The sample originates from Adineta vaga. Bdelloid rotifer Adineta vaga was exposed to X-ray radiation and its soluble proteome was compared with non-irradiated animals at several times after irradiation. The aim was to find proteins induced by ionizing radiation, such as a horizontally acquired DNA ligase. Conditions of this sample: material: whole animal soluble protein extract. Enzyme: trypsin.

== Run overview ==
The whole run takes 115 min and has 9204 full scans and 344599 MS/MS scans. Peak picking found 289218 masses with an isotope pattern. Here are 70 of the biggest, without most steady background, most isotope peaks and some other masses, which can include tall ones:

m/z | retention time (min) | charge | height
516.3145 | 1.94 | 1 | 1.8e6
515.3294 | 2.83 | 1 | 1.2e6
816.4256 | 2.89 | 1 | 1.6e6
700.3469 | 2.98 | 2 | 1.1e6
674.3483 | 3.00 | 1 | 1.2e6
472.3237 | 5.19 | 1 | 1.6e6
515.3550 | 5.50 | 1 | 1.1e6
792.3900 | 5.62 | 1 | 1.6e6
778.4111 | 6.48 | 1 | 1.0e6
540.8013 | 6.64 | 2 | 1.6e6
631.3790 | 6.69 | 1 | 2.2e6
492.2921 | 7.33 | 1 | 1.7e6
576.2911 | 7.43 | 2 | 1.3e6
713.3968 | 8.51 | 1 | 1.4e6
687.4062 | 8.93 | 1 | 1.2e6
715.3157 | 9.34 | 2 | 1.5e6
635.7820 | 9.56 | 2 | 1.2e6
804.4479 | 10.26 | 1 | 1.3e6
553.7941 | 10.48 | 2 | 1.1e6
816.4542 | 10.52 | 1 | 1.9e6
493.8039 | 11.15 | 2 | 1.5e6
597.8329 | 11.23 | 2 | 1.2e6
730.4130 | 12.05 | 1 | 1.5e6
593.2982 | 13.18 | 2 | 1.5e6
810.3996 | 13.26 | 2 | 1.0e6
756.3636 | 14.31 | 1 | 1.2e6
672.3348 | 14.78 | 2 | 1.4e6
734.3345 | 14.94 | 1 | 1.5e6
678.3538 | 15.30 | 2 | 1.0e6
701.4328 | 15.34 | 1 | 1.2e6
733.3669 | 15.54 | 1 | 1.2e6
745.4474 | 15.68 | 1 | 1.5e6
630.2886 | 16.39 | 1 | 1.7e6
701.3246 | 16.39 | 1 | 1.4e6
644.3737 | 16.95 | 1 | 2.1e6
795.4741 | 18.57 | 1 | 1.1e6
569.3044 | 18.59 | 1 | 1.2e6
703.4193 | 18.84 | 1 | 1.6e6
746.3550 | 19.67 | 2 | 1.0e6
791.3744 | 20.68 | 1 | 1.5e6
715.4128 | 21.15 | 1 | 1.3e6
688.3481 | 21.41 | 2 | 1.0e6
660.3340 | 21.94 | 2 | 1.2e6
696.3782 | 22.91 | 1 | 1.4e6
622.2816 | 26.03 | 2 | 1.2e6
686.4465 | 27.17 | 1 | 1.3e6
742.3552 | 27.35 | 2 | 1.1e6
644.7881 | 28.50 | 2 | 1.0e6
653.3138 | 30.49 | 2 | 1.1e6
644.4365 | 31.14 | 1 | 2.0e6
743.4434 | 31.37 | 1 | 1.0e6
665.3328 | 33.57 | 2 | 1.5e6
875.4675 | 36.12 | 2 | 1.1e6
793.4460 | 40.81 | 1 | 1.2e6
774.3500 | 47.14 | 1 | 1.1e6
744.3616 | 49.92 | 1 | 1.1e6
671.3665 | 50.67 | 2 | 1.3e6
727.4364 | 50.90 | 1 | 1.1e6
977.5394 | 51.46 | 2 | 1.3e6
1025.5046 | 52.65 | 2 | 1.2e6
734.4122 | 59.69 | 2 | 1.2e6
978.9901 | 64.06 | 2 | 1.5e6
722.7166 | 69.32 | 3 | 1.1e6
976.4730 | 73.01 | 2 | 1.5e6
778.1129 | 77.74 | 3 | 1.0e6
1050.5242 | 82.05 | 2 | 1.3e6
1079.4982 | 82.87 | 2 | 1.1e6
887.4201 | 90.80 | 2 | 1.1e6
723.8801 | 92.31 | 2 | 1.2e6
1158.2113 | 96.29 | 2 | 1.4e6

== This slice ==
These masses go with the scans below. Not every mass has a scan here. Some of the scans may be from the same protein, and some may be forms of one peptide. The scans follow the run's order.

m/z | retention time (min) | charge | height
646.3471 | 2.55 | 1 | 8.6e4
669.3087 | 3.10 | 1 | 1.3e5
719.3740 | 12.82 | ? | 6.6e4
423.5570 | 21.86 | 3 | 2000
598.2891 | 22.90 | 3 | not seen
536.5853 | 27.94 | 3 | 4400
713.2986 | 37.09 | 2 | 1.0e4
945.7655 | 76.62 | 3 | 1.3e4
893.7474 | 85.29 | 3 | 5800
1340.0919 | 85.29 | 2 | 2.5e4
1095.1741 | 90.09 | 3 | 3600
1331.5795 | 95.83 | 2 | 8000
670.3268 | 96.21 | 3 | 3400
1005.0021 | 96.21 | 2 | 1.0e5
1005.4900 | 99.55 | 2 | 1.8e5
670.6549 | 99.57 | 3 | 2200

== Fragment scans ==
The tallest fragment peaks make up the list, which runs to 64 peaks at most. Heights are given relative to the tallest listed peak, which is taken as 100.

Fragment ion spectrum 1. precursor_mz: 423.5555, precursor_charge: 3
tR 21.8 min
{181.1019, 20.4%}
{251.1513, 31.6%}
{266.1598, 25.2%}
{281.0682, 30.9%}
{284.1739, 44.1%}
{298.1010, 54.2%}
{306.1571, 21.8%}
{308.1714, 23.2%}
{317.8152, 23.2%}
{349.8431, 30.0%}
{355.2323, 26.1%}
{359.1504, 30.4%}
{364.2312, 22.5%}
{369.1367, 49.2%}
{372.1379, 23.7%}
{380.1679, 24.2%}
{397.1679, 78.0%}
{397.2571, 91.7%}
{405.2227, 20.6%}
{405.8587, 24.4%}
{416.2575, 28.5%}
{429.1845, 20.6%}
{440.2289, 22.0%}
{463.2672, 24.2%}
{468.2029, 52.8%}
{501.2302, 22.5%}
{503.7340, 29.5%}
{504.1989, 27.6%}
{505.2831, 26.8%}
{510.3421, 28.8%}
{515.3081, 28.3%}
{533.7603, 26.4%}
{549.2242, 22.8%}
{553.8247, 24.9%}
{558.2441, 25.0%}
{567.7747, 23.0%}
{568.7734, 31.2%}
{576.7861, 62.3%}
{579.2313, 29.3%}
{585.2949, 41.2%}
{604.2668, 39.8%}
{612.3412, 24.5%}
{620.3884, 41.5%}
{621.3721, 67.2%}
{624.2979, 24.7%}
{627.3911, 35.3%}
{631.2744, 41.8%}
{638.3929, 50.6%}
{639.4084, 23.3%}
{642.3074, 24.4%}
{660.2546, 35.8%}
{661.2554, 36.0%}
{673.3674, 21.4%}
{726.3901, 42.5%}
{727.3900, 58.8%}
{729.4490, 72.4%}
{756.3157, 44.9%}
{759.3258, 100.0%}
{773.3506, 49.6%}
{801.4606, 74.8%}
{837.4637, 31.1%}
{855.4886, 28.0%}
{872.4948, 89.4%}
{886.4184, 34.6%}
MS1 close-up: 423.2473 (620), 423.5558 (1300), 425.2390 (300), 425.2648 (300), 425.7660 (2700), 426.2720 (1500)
Leading candidate: VC[+57.0215]HAYQILHK - 0.99
From: Hemoglobinase (EDS130_LOCUS20008, A0A815B213, Adineta ricciae) (or a close relative)
Annotation:
266.16  y2-H2O
284.17  y2
355.23  int(QIL)
369.14  int(C[+57.0215]HA)
380.17  b6 2+
397.17  b3
397.26  y3
468.20  b4
505.28  y8 2+
510.34  y4
576.79  y9-NH3 2+
585.29  y9 2+
621.37  y5-NH3
631.27  b5
638.39  y5
759.33  b6
801.46  y6
855.49  y7-NH3
872.49  y7

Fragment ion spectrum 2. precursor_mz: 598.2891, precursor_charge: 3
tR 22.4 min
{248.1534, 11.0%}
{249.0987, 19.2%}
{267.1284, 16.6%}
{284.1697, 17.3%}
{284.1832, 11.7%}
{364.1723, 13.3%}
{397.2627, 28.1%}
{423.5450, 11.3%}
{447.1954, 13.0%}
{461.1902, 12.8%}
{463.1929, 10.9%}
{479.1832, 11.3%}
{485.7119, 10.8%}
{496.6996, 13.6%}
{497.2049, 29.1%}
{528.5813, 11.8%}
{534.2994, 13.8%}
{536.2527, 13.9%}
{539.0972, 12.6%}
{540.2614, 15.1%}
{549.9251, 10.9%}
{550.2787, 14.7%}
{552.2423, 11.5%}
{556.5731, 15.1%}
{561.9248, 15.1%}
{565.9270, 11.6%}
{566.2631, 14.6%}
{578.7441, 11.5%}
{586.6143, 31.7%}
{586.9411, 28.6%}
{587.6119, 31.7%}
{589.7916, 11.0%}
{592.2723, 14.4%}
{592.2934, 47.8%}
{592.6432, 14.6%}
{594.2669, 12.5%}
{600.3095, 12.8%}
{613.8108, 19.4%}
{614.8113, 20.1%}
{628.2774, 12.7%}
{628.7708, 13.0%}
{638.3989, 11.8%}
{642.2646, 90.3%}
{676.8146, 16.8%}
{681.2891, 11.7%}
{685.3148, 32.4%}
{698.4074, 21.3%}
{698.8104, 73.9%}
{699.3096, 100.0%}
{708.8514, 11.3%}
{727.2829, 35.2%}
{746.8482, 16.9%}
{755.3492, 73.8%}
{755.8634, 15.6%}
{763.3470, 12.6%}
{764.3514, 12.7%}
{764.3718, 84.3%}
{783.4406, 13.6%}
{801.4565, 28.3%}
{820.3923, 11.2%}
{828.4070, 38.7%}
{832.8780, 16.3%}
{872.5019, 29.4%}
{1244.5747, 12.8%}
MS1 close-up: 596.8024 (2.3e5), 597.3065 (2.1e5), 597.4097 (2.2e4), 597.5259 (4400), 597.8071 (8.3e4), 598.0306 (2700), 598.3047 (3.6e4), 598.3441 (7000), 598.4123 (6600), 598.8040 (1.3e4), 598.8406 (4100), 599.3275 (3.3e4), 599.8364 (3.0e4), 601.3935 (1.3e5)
Against scan 1, the neutral mass is about 524.20 Da heavier. The peaks in common include scan 1's y2, y3, y5, y6 and y7. Moved by the same mass, divided by the ion's charge: that scan's b6 2+ to 642.26 (b10 2+ here).
Leading candidate: HQSDVC[+57.0215]H[+57.0215]AYQILHK - 0.90
From: Hemoglobinase (EDS130_LOCUS20008, A0A815B213, Adineta ricciae) (or a close relative)
Annotation:
249.10  b2-NH3
284.17  y2
397.26  y3
461.19  b7 2+
496.70  b8 2+
592.29  precursor-H2O 3+
613.81  y9 2+
638.40  y5
642.26  b10 2+
698.81  b11 2+
699.31  b11 2+ isotope
727.28  b6
746.85  b12-NH3 2+
755.35  b12 2+
755.86  y12-NH3 2+
764.37  y12 2+
801.46  y6
828.41  y13 2+
872.50  y7

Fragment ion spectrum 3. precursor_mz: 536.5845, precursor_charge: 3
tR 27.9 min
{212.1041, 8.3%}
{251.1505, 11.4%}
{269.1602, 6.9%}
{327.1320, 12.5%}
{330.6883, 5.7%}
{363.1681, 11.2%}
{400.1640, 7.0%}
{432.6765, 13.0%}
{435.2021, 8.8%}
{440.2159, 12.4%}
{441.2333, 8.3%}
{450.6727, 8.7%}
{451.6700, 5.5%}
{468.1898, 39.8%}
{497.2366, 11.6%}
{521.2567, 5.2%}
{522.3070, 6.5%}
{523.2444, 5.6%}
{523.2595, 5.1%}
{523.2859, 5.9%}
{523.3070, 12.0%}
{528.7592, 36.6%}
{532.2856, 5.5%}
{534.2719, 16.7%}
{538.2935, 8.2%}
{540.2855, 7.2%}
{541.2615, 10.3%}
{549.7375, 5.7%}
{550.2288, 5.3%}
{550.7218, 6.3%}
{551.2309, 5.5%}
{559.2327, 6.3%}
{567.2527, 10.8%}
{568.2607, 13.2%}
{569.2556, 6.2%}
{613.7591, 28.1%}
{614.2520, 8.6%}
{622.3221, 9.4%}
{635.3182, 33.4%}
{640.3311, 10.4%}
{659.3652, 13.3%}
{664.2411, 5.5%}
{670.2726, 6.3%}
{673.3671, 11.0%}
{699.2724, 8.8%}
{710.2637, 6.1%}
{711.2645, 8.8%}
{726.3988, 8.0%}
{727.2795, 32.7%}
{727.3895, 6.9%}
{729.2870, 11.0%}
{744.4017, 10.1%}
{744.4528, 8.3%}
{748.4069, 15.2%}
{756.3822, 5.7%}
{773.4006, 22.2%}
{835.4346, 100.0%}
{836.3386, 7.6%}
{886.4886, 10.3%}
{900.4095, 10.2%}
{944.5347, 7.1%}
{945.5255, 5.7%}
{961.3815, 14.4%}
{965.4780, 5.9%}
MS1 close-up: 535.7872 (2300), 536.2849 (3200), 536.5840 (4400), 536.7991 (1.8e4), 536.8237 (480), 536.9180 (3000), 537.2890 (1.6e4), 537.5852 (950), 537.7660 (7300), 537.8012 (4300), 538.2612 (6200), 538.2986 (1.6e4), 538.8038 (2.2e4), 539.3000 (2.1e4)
Leading candidate: HQSDVC[+57.0215]HAYQILH - 0.99
From: Hemoglobinase (EDS130_LOCUS20008, A0A815B213, Adineta ricciae) (or a close relative)
Annotation:
251.15  y2-H2O
269.16  y2
363.17  int(AYQ)
432.68  b7 2+
441.23  y7 2+
468.19  b4
521.26  y8 2+
550.23  b5-NH3
567.25  b5
613.76  b10 2+
673.37  y5
710.26  b6-NH3
727.28  b6
727.39  y6-NH3
744.40  y6

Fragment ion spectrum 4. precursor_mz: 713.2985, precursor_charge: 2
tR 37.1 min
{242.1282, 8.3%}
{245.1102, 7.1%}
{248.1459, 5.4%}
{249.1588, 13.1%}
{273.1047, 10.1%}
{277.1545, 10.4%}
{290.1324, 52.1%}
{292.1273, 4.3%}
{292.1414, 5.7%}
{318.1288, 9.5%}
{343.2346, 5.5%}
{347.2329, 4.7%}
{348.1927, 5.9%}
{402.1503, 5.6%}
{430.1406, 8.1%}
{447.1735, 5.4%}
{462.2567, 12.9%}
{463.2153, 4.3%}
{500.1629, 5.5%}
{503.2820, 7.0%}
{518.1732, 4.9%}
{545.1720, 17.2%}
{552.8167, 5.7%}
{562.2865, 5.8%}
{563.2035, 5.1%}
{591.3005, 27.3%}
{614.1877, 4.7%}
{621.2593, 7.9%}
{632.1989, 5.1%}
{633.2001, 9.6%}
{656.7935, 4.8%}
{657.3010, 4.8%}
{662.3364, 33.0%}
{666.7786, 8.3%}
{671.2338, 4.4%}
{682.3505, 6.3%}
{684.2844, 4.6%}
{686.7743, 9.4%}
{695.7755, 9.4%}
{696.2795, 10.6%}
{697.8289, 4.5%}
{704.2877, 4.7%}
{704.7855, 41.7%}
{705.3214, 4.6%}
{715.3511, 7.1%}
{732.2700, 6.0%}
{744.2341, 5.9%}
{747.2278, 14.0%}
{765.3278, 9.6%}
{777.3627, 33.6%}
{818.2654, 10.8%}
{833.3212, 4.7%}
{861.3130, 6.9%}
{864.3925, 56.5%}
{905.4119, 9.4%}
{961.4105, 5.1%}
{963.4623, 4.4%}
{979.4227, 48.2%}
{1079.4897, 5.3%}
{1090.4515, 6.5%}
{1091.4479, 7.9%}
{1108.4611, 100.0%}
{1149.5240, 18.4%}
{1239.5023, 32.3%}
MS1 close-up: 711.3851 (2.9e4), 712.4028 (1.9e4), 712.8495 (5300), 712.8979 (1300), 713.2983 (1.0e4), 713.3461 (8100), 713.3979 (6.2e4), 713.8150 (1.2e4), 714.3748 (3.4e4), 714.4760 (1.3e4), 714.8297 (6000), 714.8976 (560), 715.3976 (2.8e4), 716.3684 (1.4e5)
Leading candidate: WMEDSDAEDISK - 0.99
From: Hemoglobinase (EDS130_LOCUS20008, A0A815B213, Adineta ricciae) (or a close relative)
Annotation:
290.13  a2
318.13  b2
347.23  y3
447.17  b3
462.26  y4
591.30  y5
662.34  y6
704.29  precursor-H2O 2+
704.79  precursor-NH3 2+
777.36  y7
864.39  y8
961.41  y9-H2O
979.42  y9
1090.45  y10-H2O
1091.45  y10-NH3
1108.46  y10
1239.50  y11

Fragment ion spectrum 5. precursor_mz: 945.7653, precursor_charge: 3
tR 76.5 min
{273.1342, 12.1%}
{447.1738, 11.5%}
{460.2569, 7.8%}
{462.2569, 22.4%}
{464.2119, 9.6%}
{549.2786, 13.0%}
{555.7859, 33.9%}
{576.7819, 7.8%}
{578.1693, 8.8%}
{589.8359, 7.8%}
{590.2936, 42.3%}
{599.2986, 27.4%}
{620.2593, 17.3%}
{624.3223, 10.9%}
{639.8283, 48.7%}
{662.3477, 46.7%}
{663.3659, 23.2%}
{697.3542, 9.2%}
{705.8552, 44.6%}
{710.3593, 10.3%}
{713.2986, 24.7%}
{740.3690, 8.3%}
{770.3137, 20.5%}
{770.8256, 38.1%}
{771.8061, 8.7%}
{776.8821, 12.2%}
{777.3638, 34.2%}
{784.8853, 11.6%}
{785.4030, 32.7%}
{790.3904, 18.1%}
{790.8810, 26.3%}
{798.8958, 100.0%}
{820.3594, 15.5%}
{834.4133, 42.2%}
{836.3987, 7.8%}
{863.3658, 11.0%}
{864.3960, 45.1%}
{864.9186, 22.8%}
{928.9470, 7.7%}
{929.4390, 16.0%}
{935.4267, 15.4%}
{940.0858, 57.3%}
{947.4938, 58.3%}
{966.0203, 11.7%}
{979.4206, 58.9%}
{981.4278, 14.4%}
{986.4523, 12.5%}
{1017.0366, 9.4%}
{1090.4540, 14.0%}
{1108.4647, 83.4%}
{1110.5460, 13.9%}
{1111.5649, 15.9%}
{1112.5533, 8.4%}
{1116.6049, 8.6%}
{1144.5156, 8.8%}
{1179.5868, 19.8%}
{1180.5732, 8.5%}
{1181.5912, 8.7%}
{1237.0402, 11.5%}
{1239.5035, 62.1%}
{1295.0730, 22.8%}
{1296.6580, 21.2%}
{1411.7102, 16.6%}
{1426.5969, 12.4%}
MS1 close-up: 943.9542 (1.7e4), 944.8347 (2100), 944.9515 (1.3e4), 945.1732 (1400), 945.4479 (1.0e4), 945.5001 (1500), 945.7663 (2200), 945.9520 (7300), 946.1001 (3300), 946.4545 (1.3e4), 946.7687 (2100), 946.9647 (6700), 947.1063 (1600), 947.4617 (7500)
Compared with scan 4, this peptide measures about 1409.69 Da heavier. Shared peaks include that scan's y4, y7, y8, y9, y10 and y11.
Leading candidate: RQTYLGDLYSVNWMEDSDAEDISK - 0.99
From: Hemoglobinase (EDS130_LOCUS20008, A0A815B213, Adineta ricciae) (or a close relative)
Annotation:
447.17  int(WME)
462.26  y4
464.21  int(YSVN)
549.28  b4
555.79  b9 2+
590.29  b10-H2O 2+
599.30  b10 2+
620.26  y11 2+
639.83  b11-H2O 2+
705.86  b12 2+
713.30  y12 2+
770.31  y13 2+
777.36  y7
790.39  b13-NH3 2+
798.90  b13 2+
834.41  b7
863.37  y15 2+
864.40  y8
928.95  b15 2+
940.09  precursor-NH3 3+
947.49  b8
979.42  y9
986.45  b16 2+
1090.45  y10-H2O
1108.46  y10
1110.55  b9
1179.59  b10-H2O
1180.57  b10-NH3
1239.50  y11
1296.66  b11

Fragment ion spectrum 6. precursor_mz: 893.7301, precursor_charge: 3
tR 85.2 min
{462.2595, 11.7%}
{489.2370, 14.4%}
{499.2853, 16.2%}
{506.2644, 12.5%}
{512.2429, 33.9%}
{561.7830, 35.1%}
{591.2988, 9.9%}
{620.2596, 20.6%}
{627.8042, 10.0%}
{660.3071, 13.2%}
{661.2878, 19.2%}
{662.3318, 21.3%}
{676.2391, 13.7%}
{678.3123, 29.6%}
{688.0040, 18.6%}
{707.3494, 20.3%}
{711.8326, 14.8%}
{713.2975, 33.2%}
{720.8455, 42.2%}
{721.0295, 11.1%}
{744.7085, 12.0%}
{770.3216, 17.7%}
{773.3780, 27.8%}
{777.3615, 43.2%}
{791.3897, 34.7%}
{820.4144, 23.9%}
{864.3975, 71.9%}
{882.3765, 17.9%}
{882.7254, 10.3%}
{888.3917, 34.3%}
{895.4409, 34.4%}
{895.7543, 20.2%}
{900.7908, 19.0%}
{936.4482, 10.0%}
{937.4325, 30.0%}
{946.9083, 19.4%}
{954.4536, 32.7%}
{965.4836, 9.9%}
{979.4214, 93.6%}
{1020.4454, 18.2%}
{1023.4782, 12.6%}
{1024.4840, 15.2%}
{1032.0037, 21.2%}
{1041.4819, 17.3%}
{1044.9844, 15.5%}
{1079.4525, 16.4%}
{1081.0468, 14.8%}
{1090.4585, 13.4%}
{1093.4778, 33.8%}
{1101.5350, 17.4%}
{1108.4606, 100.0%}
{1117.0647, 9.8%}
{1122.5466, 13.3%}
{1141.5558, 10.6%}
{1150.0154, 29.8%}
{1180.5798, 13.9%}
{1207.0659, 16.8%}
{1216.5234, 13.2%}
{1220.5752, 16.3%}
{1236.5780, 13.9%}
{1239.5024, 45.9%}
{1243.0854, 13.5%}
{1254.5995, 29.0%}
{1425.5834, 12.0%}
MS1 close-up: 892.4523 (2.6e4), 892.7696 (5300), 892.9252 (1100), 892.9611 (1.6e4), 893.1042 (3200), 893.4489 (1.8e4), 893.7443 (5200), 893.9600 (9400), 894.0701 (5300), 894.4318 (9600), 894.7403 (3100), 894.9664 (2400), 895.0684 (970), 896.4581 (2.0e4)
Compared with scan 5, the neutral mass is about 156.11 Da lighter. The peaks in common include that scan's y7, y8, y9, y10, y11, y11 2+, y12 2+ and y13 2+. Moved by the same mass: that scan's b7 to 678.31 (b6 here), b8 to 791.39 (b7 here), b9 to 954.45 (b8 here).
Leading candidate: QTYLGDLYSVNWMEDSDAEDISK - 0.99
From: Hemoglobinase (EDS130_LOCUS20008, A0A815B213, Adineta ricciae) (or a close relative)
Annotation:
462.26  y4
489.24  b4-NH3
506.26  b4
591.30  y5
620.26  y11 2+
660.31  b6-H2O
661.29  b6-NH3
662.33  y6
678.31  b6
713.30  y12 2+
770.32  y13 2+
773.38  b7-H2O
777.36  y7
791.39  b7
864.40  y8
936.45  b8-H2O
937.43  b8-NH3
954.45  b8
979.42  y9
1023.48  b9-H2O
1024.48  b9-H2O isotope
1041.48  b9
1090.46  y10-H2O
1108.46  y10
1122.55  b10-H2O
1216.52  y21-H2O 2+
1236.58  b11-H2O
1239.50  y11
1254.60  b11
1425.58  y12

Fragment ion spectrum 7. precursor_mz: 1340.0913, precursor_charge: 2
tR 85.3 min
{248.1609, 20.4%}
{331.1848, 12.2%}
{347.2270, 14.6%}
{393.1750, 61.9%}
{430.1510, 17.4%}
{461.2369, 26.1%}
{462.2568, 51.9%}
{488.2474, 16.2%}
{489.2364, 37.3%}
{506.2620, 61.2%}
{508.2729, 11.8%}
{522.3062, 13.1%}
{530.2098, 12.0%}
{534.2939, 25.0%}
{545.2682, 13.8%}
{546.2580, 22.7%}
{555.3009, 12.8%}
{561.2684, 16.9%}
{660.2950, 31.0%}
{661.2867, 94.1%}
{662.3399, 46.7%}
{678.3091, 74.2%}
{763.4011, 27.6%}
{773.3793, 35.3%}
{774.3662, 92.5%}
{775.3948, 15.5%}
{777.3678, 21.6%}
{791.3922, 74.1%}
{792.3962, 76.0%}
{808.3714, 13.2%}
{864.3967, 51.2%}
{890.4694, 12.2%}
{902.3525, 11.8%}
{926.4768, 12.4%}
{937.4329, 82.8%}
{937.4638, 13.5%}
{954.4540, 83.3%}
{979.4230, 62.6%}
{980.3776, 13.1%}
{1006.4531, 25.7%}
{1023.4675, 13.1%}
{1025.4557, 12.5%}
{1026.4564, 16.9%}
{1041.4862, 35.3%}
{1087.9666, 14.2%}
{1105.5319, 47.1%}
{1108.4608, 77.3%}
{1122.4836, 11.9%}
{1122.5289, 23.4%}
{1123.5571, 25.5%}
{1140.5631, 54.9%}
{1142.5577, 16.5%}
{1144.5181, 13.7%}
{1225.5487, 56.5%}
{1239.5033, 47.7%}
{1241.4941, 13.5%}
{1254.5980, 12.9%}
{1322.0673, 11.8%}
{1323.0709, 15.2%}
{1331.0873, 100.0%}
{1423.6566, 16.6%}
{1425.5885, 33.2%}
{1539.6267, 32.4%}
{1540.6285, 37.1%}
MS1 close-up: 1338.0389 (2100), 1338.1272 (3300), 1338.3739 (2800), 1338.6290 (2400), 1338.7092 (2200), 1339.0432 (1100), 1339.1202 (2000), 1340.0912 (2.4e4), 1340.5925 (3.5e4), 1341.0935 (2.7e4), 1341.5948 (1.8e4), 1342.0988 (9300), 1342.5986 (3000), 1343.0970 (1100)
Same neutral mass as scan 6, in a different charge state and at about the same time. Shared peaks include scan 6's y4, y6, y7, y8, y9, y10, y11 and y12.
Leading candidate: QTYLGDLYSVNWMEDSDAEDISK - 0.99
From: Hemoglobinase (EDS130_LOCUS20008, A0A815B213, Adineta ricciae) (or a close relative)
Annotation:
347.23  y3
393.18  b3
462.26  y4
488.25  b4-H2O
489.24  b4-NH3
506.26  b4
545.27  b5-H2O
546.26  b5-NH3
660.30  b6-H2O
661.29  b6-NH3
662.34  y6
678.31  b6
763.40  a7
773.38  b7-H2O
774.37  b7-NH3
777.37  y7
791.39  b7
792.40  b7 isotope
864.40  y8
937.43  b8-NH3
954.45  b8
979.42  y9
1023.47  b9-H2O
1041.49  b9
1108.46  y10
1122.53  b10-H2O
1140.56  b10
1225.55  y21 2+
1239.50  y11
1254.60  b11
1331.09  precursor-H2O 2+
1423.66  b12-NH3
1425.59  y12
1539.63  y13
1540.63  y13 isotope

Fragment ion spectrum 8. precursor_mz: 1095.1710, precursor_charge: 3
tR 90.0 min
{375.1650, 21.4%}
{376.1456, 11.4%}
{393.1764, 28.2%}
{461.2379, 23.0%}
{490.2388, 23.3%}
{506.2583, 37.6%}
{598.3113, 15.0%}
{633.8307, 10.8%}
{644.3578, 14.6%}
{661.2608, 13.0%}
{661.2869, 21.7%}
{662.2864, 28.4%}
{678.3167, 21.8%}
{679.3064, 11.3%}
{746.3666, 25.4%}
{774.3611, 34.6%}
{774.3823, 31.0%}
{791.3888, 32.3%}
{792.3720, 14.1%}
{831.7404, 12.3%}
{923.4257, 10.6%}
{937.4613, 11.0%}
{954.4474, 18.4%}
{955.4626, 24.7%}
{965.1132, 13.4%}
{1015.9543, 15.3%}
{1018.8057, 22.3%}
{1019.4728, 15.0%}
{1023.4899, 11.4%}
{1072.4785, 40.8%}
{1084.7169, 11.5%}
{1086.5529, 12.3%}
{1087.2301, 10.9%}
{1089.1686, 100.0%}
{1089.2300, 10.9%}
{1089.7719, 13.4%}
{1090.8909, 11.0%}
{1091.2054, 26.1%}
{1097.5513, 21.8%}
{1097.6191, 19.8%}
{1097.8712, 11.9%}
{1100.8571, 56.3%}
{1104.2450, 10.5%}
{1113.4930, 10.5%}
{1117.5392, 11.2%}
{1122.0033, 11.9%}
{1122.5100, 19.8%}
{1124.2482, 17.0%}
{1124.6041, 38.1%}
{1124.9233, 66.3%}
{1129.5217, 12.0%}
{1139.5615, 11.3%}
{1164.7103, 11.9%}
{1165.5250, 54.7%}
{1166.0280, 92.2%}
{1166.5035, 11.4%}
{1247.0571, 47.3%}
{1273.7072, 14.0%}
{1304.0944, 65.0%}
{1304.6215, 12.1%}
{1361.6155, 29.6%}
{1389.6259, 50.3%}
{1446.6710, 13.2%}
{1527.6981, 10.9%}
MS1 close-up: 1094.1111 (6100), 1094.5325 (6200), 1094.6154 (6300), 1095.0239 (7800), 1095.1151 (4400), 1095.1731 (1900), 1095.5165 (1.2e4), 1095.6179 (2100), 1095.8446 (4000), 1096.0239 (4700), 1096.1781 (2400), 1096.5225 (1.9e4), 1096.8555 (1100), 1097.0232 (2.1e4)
Compared with scan 6, this peptide measures about 604.32 Da heavier. Shared peaks include scan 6's b4, b6, b7 and b8. Shifted by that mass, divided by the ion's charge: that scan's y13 2+ to 1072.48 (y18 2+ here).
Leading candidate: QTYLGDLYSVNWMEDSDAEDISKESLFK - 0.90
From: Hemoglobinase (EDS130_LOCUS20008, A0A815B213, Adineta ricciae) (or a close relative)
Annotation:
375.17  b3-H2O
376.15  b3-NH3
393.18  b3
506.26  b4
598.31  y10 2+
633.83  y11 2+
661.29  b6-NH3
678.32  b6
774.36  b7-NH3
791.39  b7
792.37  y14 2+
954.45  b8
1018.81  y26 3+
1072.48  y18 2+
1089.17  precursor-H2O 3+
1113.49  y19-NH3 2+
1122.00  y19 2+
1122.51  y19 2+ isotope
1165.53  y20 2+
1166.03  y20 2+ isotope
1247.06  y21 2+
1389.63  y24 2+
1527.70  y26 2+

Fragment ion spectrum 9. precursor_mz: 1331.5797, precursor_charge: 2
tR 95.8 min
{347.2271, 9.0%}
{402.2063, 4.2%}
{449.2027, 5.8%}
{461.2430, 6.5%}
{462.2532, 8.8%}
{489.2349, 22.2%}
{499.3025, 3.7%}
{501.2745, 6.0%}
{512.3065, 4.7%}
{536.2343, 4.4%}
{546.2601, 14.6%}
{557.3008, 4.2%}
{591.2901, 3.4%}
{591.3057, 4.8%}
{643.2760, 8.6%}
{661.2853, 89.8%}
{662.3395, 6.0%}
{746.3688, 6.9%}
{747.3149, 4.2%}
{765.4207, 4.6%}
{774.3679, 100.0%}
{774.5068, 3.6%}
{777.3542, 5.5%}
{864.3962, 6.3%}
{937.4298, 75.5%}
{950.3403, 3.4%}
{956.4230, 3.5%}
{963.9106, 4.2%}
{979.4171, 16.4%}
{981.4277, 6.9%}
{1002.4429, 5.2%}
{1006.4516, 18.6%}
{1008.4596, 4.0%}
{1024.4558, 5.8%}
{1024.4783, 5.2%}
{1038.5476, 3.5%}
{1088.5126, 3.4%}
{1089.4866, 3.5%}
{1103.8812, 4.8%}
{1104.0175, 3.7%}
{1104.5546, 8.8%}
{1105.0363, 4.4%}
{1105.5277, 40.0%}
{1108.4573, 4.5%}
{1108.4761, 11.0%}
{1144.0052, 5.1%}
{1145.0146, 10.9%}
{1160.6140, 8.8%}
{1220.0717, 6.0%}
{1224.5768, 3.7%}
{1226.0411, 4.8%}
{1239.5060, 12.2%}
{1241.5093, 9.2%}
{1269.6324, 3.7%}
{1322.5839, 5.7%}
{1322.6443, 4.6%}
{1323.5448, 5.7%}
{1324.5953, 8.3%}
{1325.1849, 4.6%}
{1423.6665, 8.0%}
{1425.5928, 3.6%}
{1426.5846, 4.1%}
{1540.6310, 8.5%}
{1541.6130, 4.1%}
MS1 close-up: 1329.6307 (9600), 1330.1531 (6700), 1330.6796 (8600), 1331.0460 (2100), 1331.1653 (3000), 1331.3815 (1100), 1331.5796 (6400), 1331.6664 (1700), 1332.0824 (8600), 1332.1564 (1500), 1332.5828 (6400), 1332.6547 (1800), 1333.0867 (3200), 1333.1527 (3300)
Compared with scan 7, the neutral mass is about 17.02 Da lighter. The peaks in common include that scan's y4, y6, y7, y8, y9, y10, y11 and y12. Shifted by that mass: scan 7's b4 to 489.23, b6 to 661.29, b7 to 774.37, b8 to 937.43, b9 to 1024.46.
Leading candidate: [-17.0265]-QTYLGDLYSVNWMEDSDAEDISK - 0.99
From: Hemoglobinase (EDS130_LOCUS20008, A0A815B213, Adineta ricciae) (or a close relative)
Annotation:
347.23  y3
449.20  int(YLGD)
461.24  a4
462.25  y4
489.23  b4
546.26  b5
591.31  y5
643.28  b6-H2O
661.29  b6
662.34  y6
746.37  a7
774.37  b7
777.35  y7
864.40  y8
937.43  b8
979.42  y9
1006.45  b9-H2O
1024.46  b9
1105.53  b10-H2O
1108.46  y10
1144.01  y20 2+
1239.51  y11
1322.58  precursor-H2O 2+
1423.67  b12
1425.59  y12
1426.58  y12 isotope

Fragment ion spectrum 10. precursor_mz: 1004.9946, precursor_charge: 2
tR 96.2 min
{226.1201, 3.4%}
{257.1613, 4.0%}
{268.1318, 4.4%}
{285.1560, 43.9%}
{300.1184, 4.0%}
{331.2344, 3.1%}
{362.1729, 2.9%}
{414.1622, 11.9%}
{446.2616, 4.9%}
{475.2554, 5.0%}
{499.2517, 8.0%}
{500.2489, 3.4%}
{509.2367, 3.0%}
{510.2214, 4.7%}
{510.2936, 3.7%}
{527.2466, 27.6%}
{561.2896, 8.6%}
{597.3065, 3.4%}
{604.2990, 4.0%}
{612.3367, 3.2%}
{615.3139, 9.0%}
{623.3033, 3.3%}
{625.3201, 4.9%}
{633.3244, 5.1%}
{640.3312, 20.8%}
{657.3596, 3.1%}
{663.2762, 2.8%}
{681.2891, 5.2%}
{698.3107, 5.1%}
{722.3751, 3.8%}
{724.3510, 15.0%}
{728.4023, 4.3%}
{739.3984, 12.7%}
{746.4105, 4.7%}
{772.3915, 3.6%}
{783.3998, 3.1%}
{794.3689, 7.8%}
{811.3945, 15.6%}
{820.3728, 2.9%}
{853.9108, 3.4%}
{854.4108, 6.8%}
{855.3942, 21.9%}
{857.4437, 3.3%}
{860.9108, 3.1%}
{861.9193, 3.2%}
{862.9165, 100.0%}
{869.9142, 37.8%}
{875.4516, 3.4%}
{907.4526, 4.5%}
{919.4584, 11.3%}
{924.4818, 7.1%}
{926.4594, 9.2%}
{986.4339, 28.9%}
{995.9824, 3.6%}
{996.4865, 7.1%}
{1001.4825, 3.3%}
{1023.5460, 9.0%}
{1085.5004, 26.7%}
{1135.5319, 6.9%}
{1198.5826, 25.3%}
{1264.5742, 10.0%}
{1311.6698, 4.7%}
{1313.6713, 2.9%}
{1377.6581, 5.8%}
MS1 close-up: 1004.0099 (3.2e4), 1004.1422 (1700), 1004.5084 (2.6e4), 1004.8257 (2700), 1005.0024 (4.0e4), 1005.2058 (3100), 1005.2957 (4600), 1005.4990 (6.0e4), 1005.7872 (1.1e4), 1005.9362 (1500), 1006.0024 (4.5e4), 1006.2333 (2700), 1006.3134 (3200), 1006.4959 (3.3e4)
Leading candidate: NGIPDSNIIVMMYDDLAK - 0.99
From: Hemoglobinase (EDS130_LOCUS20008, A0A815B213, Adineta ricciae) (or a close relative)
Annotation:
257.16  a3
268.13  b3-NH3
285.16  b3
300.12  int(PDS)
331.23  y3
414.16  int(PDSN)
446.26  y4
527.25  int(PDSNI)
561.29  y5
640.33  int(PDSNII)
681.29  b7-NH3
698.31  b7
724.35  y6
783.40  a8
794.37  b8-NH3
811.39  b8
853.91  y15-H2O 2+
854.41  y15-NH3 2+
855.39  y7
862.92  y15 2+
907.45  b9-NH3
919.46  y16 2+
924.48  b9
986.43  y8
995.98  precursor-H2O 2+
996.49  precursor-NH3 2+
1023.55  b10
1085.50  y9
1198.58  y10
1311.67  y11

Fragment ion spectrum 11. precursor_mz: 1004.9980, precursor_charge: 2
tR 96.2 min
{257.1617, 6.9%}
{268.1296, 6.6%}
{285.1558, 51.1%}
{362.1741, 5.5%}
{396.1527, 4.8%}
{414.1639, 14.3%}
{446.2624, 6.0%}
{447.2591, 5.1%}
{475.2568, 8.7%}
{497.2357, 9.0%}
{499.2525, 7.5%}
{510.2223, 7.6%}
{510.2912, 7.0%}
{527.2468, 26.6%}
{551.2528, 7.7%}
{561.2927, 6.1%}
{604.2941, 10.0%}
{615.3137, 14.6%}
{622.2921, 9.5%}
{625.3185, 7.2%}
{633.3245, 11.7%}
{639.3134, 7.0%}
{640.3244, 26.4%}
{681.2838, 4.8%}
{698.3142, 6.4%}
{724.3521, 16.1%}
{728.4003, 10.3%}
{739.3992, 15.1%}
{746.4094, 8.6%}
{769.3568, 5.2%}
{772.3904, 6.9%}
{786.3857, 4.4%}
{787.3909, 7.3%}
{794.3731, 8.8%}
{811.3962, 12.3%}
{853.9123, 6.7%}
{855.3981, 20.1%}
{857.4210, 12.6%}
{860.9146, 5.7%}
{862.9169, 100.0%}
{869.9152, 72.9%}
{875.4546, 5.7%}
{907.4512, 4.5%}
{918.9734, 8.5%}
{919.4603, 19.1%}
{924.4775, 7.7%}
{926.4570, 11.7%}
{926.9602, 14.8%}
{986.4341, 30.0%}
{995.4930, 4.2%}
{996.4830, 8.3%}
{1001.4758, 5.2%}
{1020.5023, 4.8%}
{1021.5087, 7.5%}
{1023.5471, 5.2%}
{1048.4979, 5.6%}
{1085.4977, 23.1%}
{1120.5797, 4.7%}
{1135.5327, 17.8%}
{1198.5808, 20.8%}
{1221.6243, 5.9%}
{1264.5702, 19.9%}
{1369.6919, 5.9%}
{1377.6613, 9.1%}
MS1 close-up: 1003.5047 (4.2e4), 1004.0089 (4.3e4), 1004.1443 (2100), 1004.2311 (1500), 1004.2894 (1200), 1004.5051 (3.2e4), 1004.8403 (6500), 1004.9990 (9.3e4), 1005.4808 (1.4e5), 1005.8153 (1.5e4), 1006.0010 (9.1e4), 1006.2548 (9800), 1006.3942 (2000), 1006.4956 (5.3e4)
Same precursor as scan 10 and at about the same time. Recurring here: that scan's y5, y6, y7, y8, y9, y10, y15 2+ and y16 2+.
Leading candidate: NGIPDSNIIVMMYDDLAK - 0.99
From: Hemoglobinase (EDS130_LOCUS20008, A0A815B213, Adineta ricciae) (or a close relative)
Annotation:
257.16  a3
268.13  b3-NH3
285.16  b3
414.16  int(PDSN)
446.26  y4
497.24  b5
527.25  int(PDSNI)
561.29  y5
681.28  b7-NH3
698.31  b7
724.35  y6
794.37  b8-NH3
811.40  b8
853.91  y15-H2O 2+
855.40  y7
862.92  y15 2+
907.45  b9-NH3
919.46  y16 2+
924.48  b9
986.43  y8
996.48  precursor-NH3 2+
1023.55  b10
1085.50  y9
1198.58  y10

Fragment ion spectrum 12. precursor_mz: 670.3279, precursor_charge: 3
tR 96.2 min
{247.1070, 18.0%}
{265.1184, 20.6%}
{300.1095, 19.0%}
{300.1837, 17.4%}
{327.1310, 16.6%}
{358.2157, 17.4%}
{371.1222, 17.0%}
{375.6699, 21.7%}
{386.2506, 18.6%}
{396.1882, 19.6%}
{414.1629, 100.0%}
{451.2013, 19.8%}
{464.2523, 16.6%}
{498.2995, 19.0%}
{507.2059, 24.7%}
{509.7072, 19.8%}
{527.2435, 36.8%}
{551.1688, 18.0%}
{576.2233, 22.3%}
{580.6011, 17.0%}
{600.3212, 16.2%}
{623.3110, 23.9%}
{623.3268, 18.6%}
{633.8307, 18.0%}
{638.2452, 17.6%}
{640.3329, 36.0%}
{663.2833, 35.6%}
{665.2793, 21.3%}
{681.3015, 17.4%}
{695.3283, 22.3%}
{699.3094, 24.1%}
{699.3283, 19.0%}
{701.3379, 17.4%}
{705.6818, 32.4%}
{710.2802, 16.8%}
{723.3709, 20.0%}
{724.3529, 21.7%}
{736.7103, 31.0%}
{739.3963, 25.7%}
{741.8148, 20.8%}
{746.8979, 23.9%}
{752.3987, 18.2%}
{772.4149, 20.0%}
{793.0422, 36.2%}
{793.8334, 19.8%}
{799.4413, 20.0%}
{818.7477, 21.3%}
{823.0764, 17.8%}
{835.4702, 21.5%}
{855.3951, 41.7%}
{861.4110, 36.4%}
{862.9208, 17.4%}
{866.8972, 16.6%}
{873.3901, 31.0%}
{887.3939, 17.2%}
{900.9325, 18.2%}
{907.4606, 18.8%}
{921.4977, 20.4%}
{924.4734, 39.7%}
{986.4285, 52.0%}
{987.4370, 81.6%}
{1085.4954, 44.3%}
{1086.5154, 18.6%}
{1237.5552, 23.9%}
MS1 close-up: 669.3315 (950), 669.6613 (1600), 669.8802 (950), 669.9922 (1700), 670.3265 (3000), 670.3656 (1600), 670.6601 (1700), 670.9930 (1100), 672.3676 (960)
The same neutral mass as scan 10, in a different charge state and at about the same time. The peaks in common include that scan's b9, y6, y7, y8, y9 and y15 2+.
Leading candidate: NGIPDSNIIVMMYDDLAK - 0.90
From: Hemoglobinase (EDS130_LOCUS20008, A0A815B213, Adineta ricciae) (or a close relative)
Annotation:
724.35  y6
855.40  y7
862.92  y15 2+
907.46  b9-NH3
924.47  b9
986.43  y8
1085.50  y9

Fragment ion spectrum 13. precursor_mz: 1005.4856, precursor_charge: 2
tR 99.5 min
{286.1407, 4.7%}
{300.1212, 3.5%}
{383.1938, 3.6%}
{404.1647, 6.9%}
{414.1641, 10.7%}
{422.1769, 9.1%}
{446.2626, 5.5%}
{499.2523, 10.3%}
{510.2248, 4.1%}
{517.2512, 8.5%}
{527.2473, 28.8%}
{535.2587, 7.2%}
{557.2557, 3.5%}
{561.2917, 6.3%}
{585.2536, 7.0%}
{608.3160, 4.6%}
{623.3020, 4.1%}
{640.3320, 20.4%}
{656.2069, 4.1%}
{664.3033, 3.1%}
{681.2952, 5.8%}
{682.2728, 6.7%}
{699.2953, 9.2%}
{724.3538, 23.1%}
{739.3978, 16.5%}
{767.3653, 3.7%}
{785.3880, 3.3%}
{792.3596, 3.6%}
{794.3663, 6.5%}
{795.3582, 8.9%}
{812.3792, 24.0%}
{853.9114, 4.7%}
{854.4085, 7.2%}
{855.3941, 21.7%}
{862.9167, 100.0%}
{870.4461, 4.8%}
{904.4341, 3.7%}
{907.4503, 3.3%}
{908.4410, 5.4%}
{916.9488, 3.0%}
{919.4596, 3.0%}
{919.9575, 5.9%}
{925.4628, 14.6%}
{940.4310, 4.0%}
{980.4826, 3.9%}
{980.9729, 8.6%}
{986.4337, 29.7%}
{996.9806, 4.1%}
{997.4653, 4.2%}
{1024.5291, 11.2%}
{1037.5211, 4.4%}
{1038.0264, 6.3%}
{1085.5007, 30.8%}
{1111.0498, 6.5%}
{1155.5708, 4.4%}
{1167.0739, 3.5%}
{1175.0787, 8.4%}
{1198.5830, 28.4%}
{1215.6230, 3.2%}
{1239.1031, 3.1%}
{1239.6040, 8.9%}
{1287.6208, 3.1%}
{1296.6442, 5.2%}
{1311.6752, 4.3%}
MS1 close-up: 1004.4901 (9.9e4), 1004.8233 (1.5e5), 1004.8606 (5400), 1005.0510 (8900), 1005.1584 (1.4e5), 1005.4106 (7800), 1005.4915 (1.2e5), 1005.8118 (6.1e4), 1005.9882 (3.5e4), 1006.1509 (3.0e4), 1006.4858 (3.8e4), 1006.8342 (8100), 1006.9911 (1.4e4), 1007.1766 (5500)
Compared with scan 11, this peptide measures about 0.98 Da heavier. Shared peaks include that scan's y5, y6, y7, y8, y9, y10, y15 2+ and y16 2+. Moved by the same mass: scan 11's b7 to 699.30, b8 to 812.38, b9 to 925.46, b10 to 1024.53.
Leading candidate: N[+0.9840]GIPDSNIIVMMYDDLAK - 0.98
From: Hemoglobinase (EDS130_LOCUS20008, A0A815B213, Adineta ricciae) (or a close relative)
Annotation:
286.14  b3
300.12  int(PDS)
383.19  b4
414.16  int(PDSN)
446.26  y4
527.25  int(PDSNI)
557.26  a6
561.29  y5
585.25  b6
640.33  int(PDSNII)
682.27  b7-NH3
699.30  b7
724.35  y6
794.37  b8-H2O
795.36  b8-NH3
812.38  b8
853.91  y15-H2O 2+
854.41  y15-NH3 2+
855.39  y7
862.92  y15 2+
907.45  b9-H2O
908.44  b9-NH3
919.46  y16 2+
919.96  y16 2+ isotope
925.46  b9
986.43  y8
996.98  precursor-NH3 2+
1024.53  b10
1085.50  y9
1155.57  b11
1198.58  y10
1311.68  y11

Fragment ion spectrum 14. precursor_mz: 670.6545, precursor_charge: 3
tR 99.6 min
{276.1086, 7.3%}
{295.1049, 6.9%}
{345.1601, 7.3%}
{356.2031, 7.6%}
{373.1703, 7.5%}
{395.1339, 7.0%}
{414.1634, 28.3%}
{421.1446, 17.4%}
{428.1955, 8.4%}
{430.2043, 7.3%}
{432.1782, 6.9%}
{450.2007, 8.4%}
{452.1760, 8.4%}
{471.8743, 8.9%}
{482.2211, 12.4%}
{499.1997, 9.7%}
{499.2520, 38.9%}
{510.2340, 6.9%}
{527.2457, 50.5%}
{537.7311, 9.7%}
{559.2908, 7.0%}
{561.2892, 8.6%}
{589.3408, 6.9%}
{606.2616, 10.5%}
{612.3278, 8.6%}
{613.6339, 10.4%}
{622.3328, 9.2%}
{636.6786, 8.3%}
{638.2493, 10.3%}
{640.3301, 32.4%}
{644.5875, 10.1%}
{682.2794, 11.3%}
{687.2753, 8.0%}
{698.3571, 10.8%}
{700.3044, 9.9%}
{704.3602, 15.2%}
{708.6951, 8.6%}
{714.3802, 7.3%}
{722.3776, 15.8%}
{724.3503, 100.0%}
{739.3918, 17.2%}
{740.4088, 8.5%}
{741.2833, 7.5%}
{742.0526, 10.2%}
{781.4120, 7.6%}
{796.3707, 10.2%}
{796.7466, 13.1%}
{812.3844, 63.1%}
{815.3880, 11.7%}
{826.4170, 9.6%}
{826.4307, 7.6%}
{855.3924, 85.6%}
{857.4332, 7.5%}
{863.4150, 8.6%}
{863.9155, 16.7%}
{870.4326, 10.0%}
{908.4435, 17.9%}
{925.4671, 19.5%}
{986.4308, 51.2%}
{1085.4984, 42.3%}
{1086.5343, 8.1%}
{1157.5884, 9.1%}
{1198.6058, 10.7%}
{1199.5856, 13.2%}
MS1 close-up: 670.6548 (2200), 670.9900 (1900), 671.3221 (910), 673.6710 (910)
Leading candidate: N[+0.9840]GIPDSNIIVMMYDDLAK - 0.45 or NGIPDSN[+0.9840]IIVMMYDDLAK - 0.40
Positional isomers that this scan does not fully resolve.
From: Hemoglobinase (EDS130_LOCUS20008, A0A815B213, Adineta ricciae) (or a close relative)
Annotation (first sequence):
414.16  int(PDSN)
428.20  y7 2+
527.25  int(PDSNI)
561.29  y5
640.33  int(PDSNII)
682.28  b7-NH3
704.36  y12-H2O 2+
724.35  y6
812.38  b8
855.39  y7
908.44  b9-NH3
925.47  b9
986.43  y8
1085.50  y9
1198.61  y10

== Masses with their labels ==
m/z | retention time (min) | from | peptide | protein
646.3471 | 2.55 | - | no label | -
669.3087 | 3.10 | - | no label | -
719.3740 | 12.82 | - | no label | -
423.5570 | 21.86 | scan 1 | VC[+57.0215]HAYQILHK | Hemoglobinase (A0A815B213) (or a close relative)
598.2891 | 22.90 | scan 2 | HQSDVC[+57.0215]H[+57.0215]AYQILHK | Hemoglobinase (A0A815B213) (or a close relative)
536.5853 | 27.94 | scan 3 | HQSDVC[+57.0215]HAYQILH | Hemoglobinase (A0A815B213) (or a close relative)
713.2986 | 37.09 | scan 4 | WMEDSDAEDISK | Hemoglobinase (A0A815B213) (or a close relative)
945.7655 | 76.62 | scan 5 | RQTYLGDLYSVNWMEDSDAEDISK | Hemoglobinase (A0A815B213) (or a close relative)
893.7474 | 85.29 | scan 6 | QTYLGDLYSVNWMEDSDAEDISK | Hemoglobinase (A0A815B213) (or a close relative)
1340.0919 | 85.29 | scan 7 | QTYLGDLYSVNWMEDSDAEDISK | Hemoglobinase (A0A815B213) (or a close relative)
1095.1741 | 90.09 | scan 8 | QTYLGDLYSVNWMEDSDAEDISKESLFK | Hemoglobinase (A0A815B213) (or a close relative)
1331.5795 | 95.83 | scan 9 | [-17.0265]-QTYLGDLYSVNWMEDSDAEDISK | Hemoglobinase (A0A815B213) (or a close relative)
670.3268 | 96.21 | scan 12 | NGIPDSNIIVMMYDDLAK | Hemoglobinase (A0A815B213) (or a close relative)
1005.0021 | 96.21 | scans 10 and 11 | NGIPDSNIIVMMYDDLAK | Hemoglobinase (A0A815B213) (or a close relative)
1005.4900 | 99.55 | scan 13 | N[+0.9840]GIPDSNIIVMMYDDLAK | Hemoglobinase (A0A815B213) (or a close relative)
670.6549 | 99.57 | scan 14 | N[+0.9840]GIPDSNIIVMMYDDLAK (site uncertain) | Hemoglobinase (A0A815B213) (or a close relative)

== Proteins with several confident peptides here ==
- Scans 1, 2, 3, 4, 5, 6, 7, 8, 9, 10, 11, 12, 13 and 14: 8 peptides of Hemoglobinase (EDS130_LOCUS20008, A0A815B213, Adineta ricciae). These scans cover residues 40-71 and 221-249 of its 442 residues.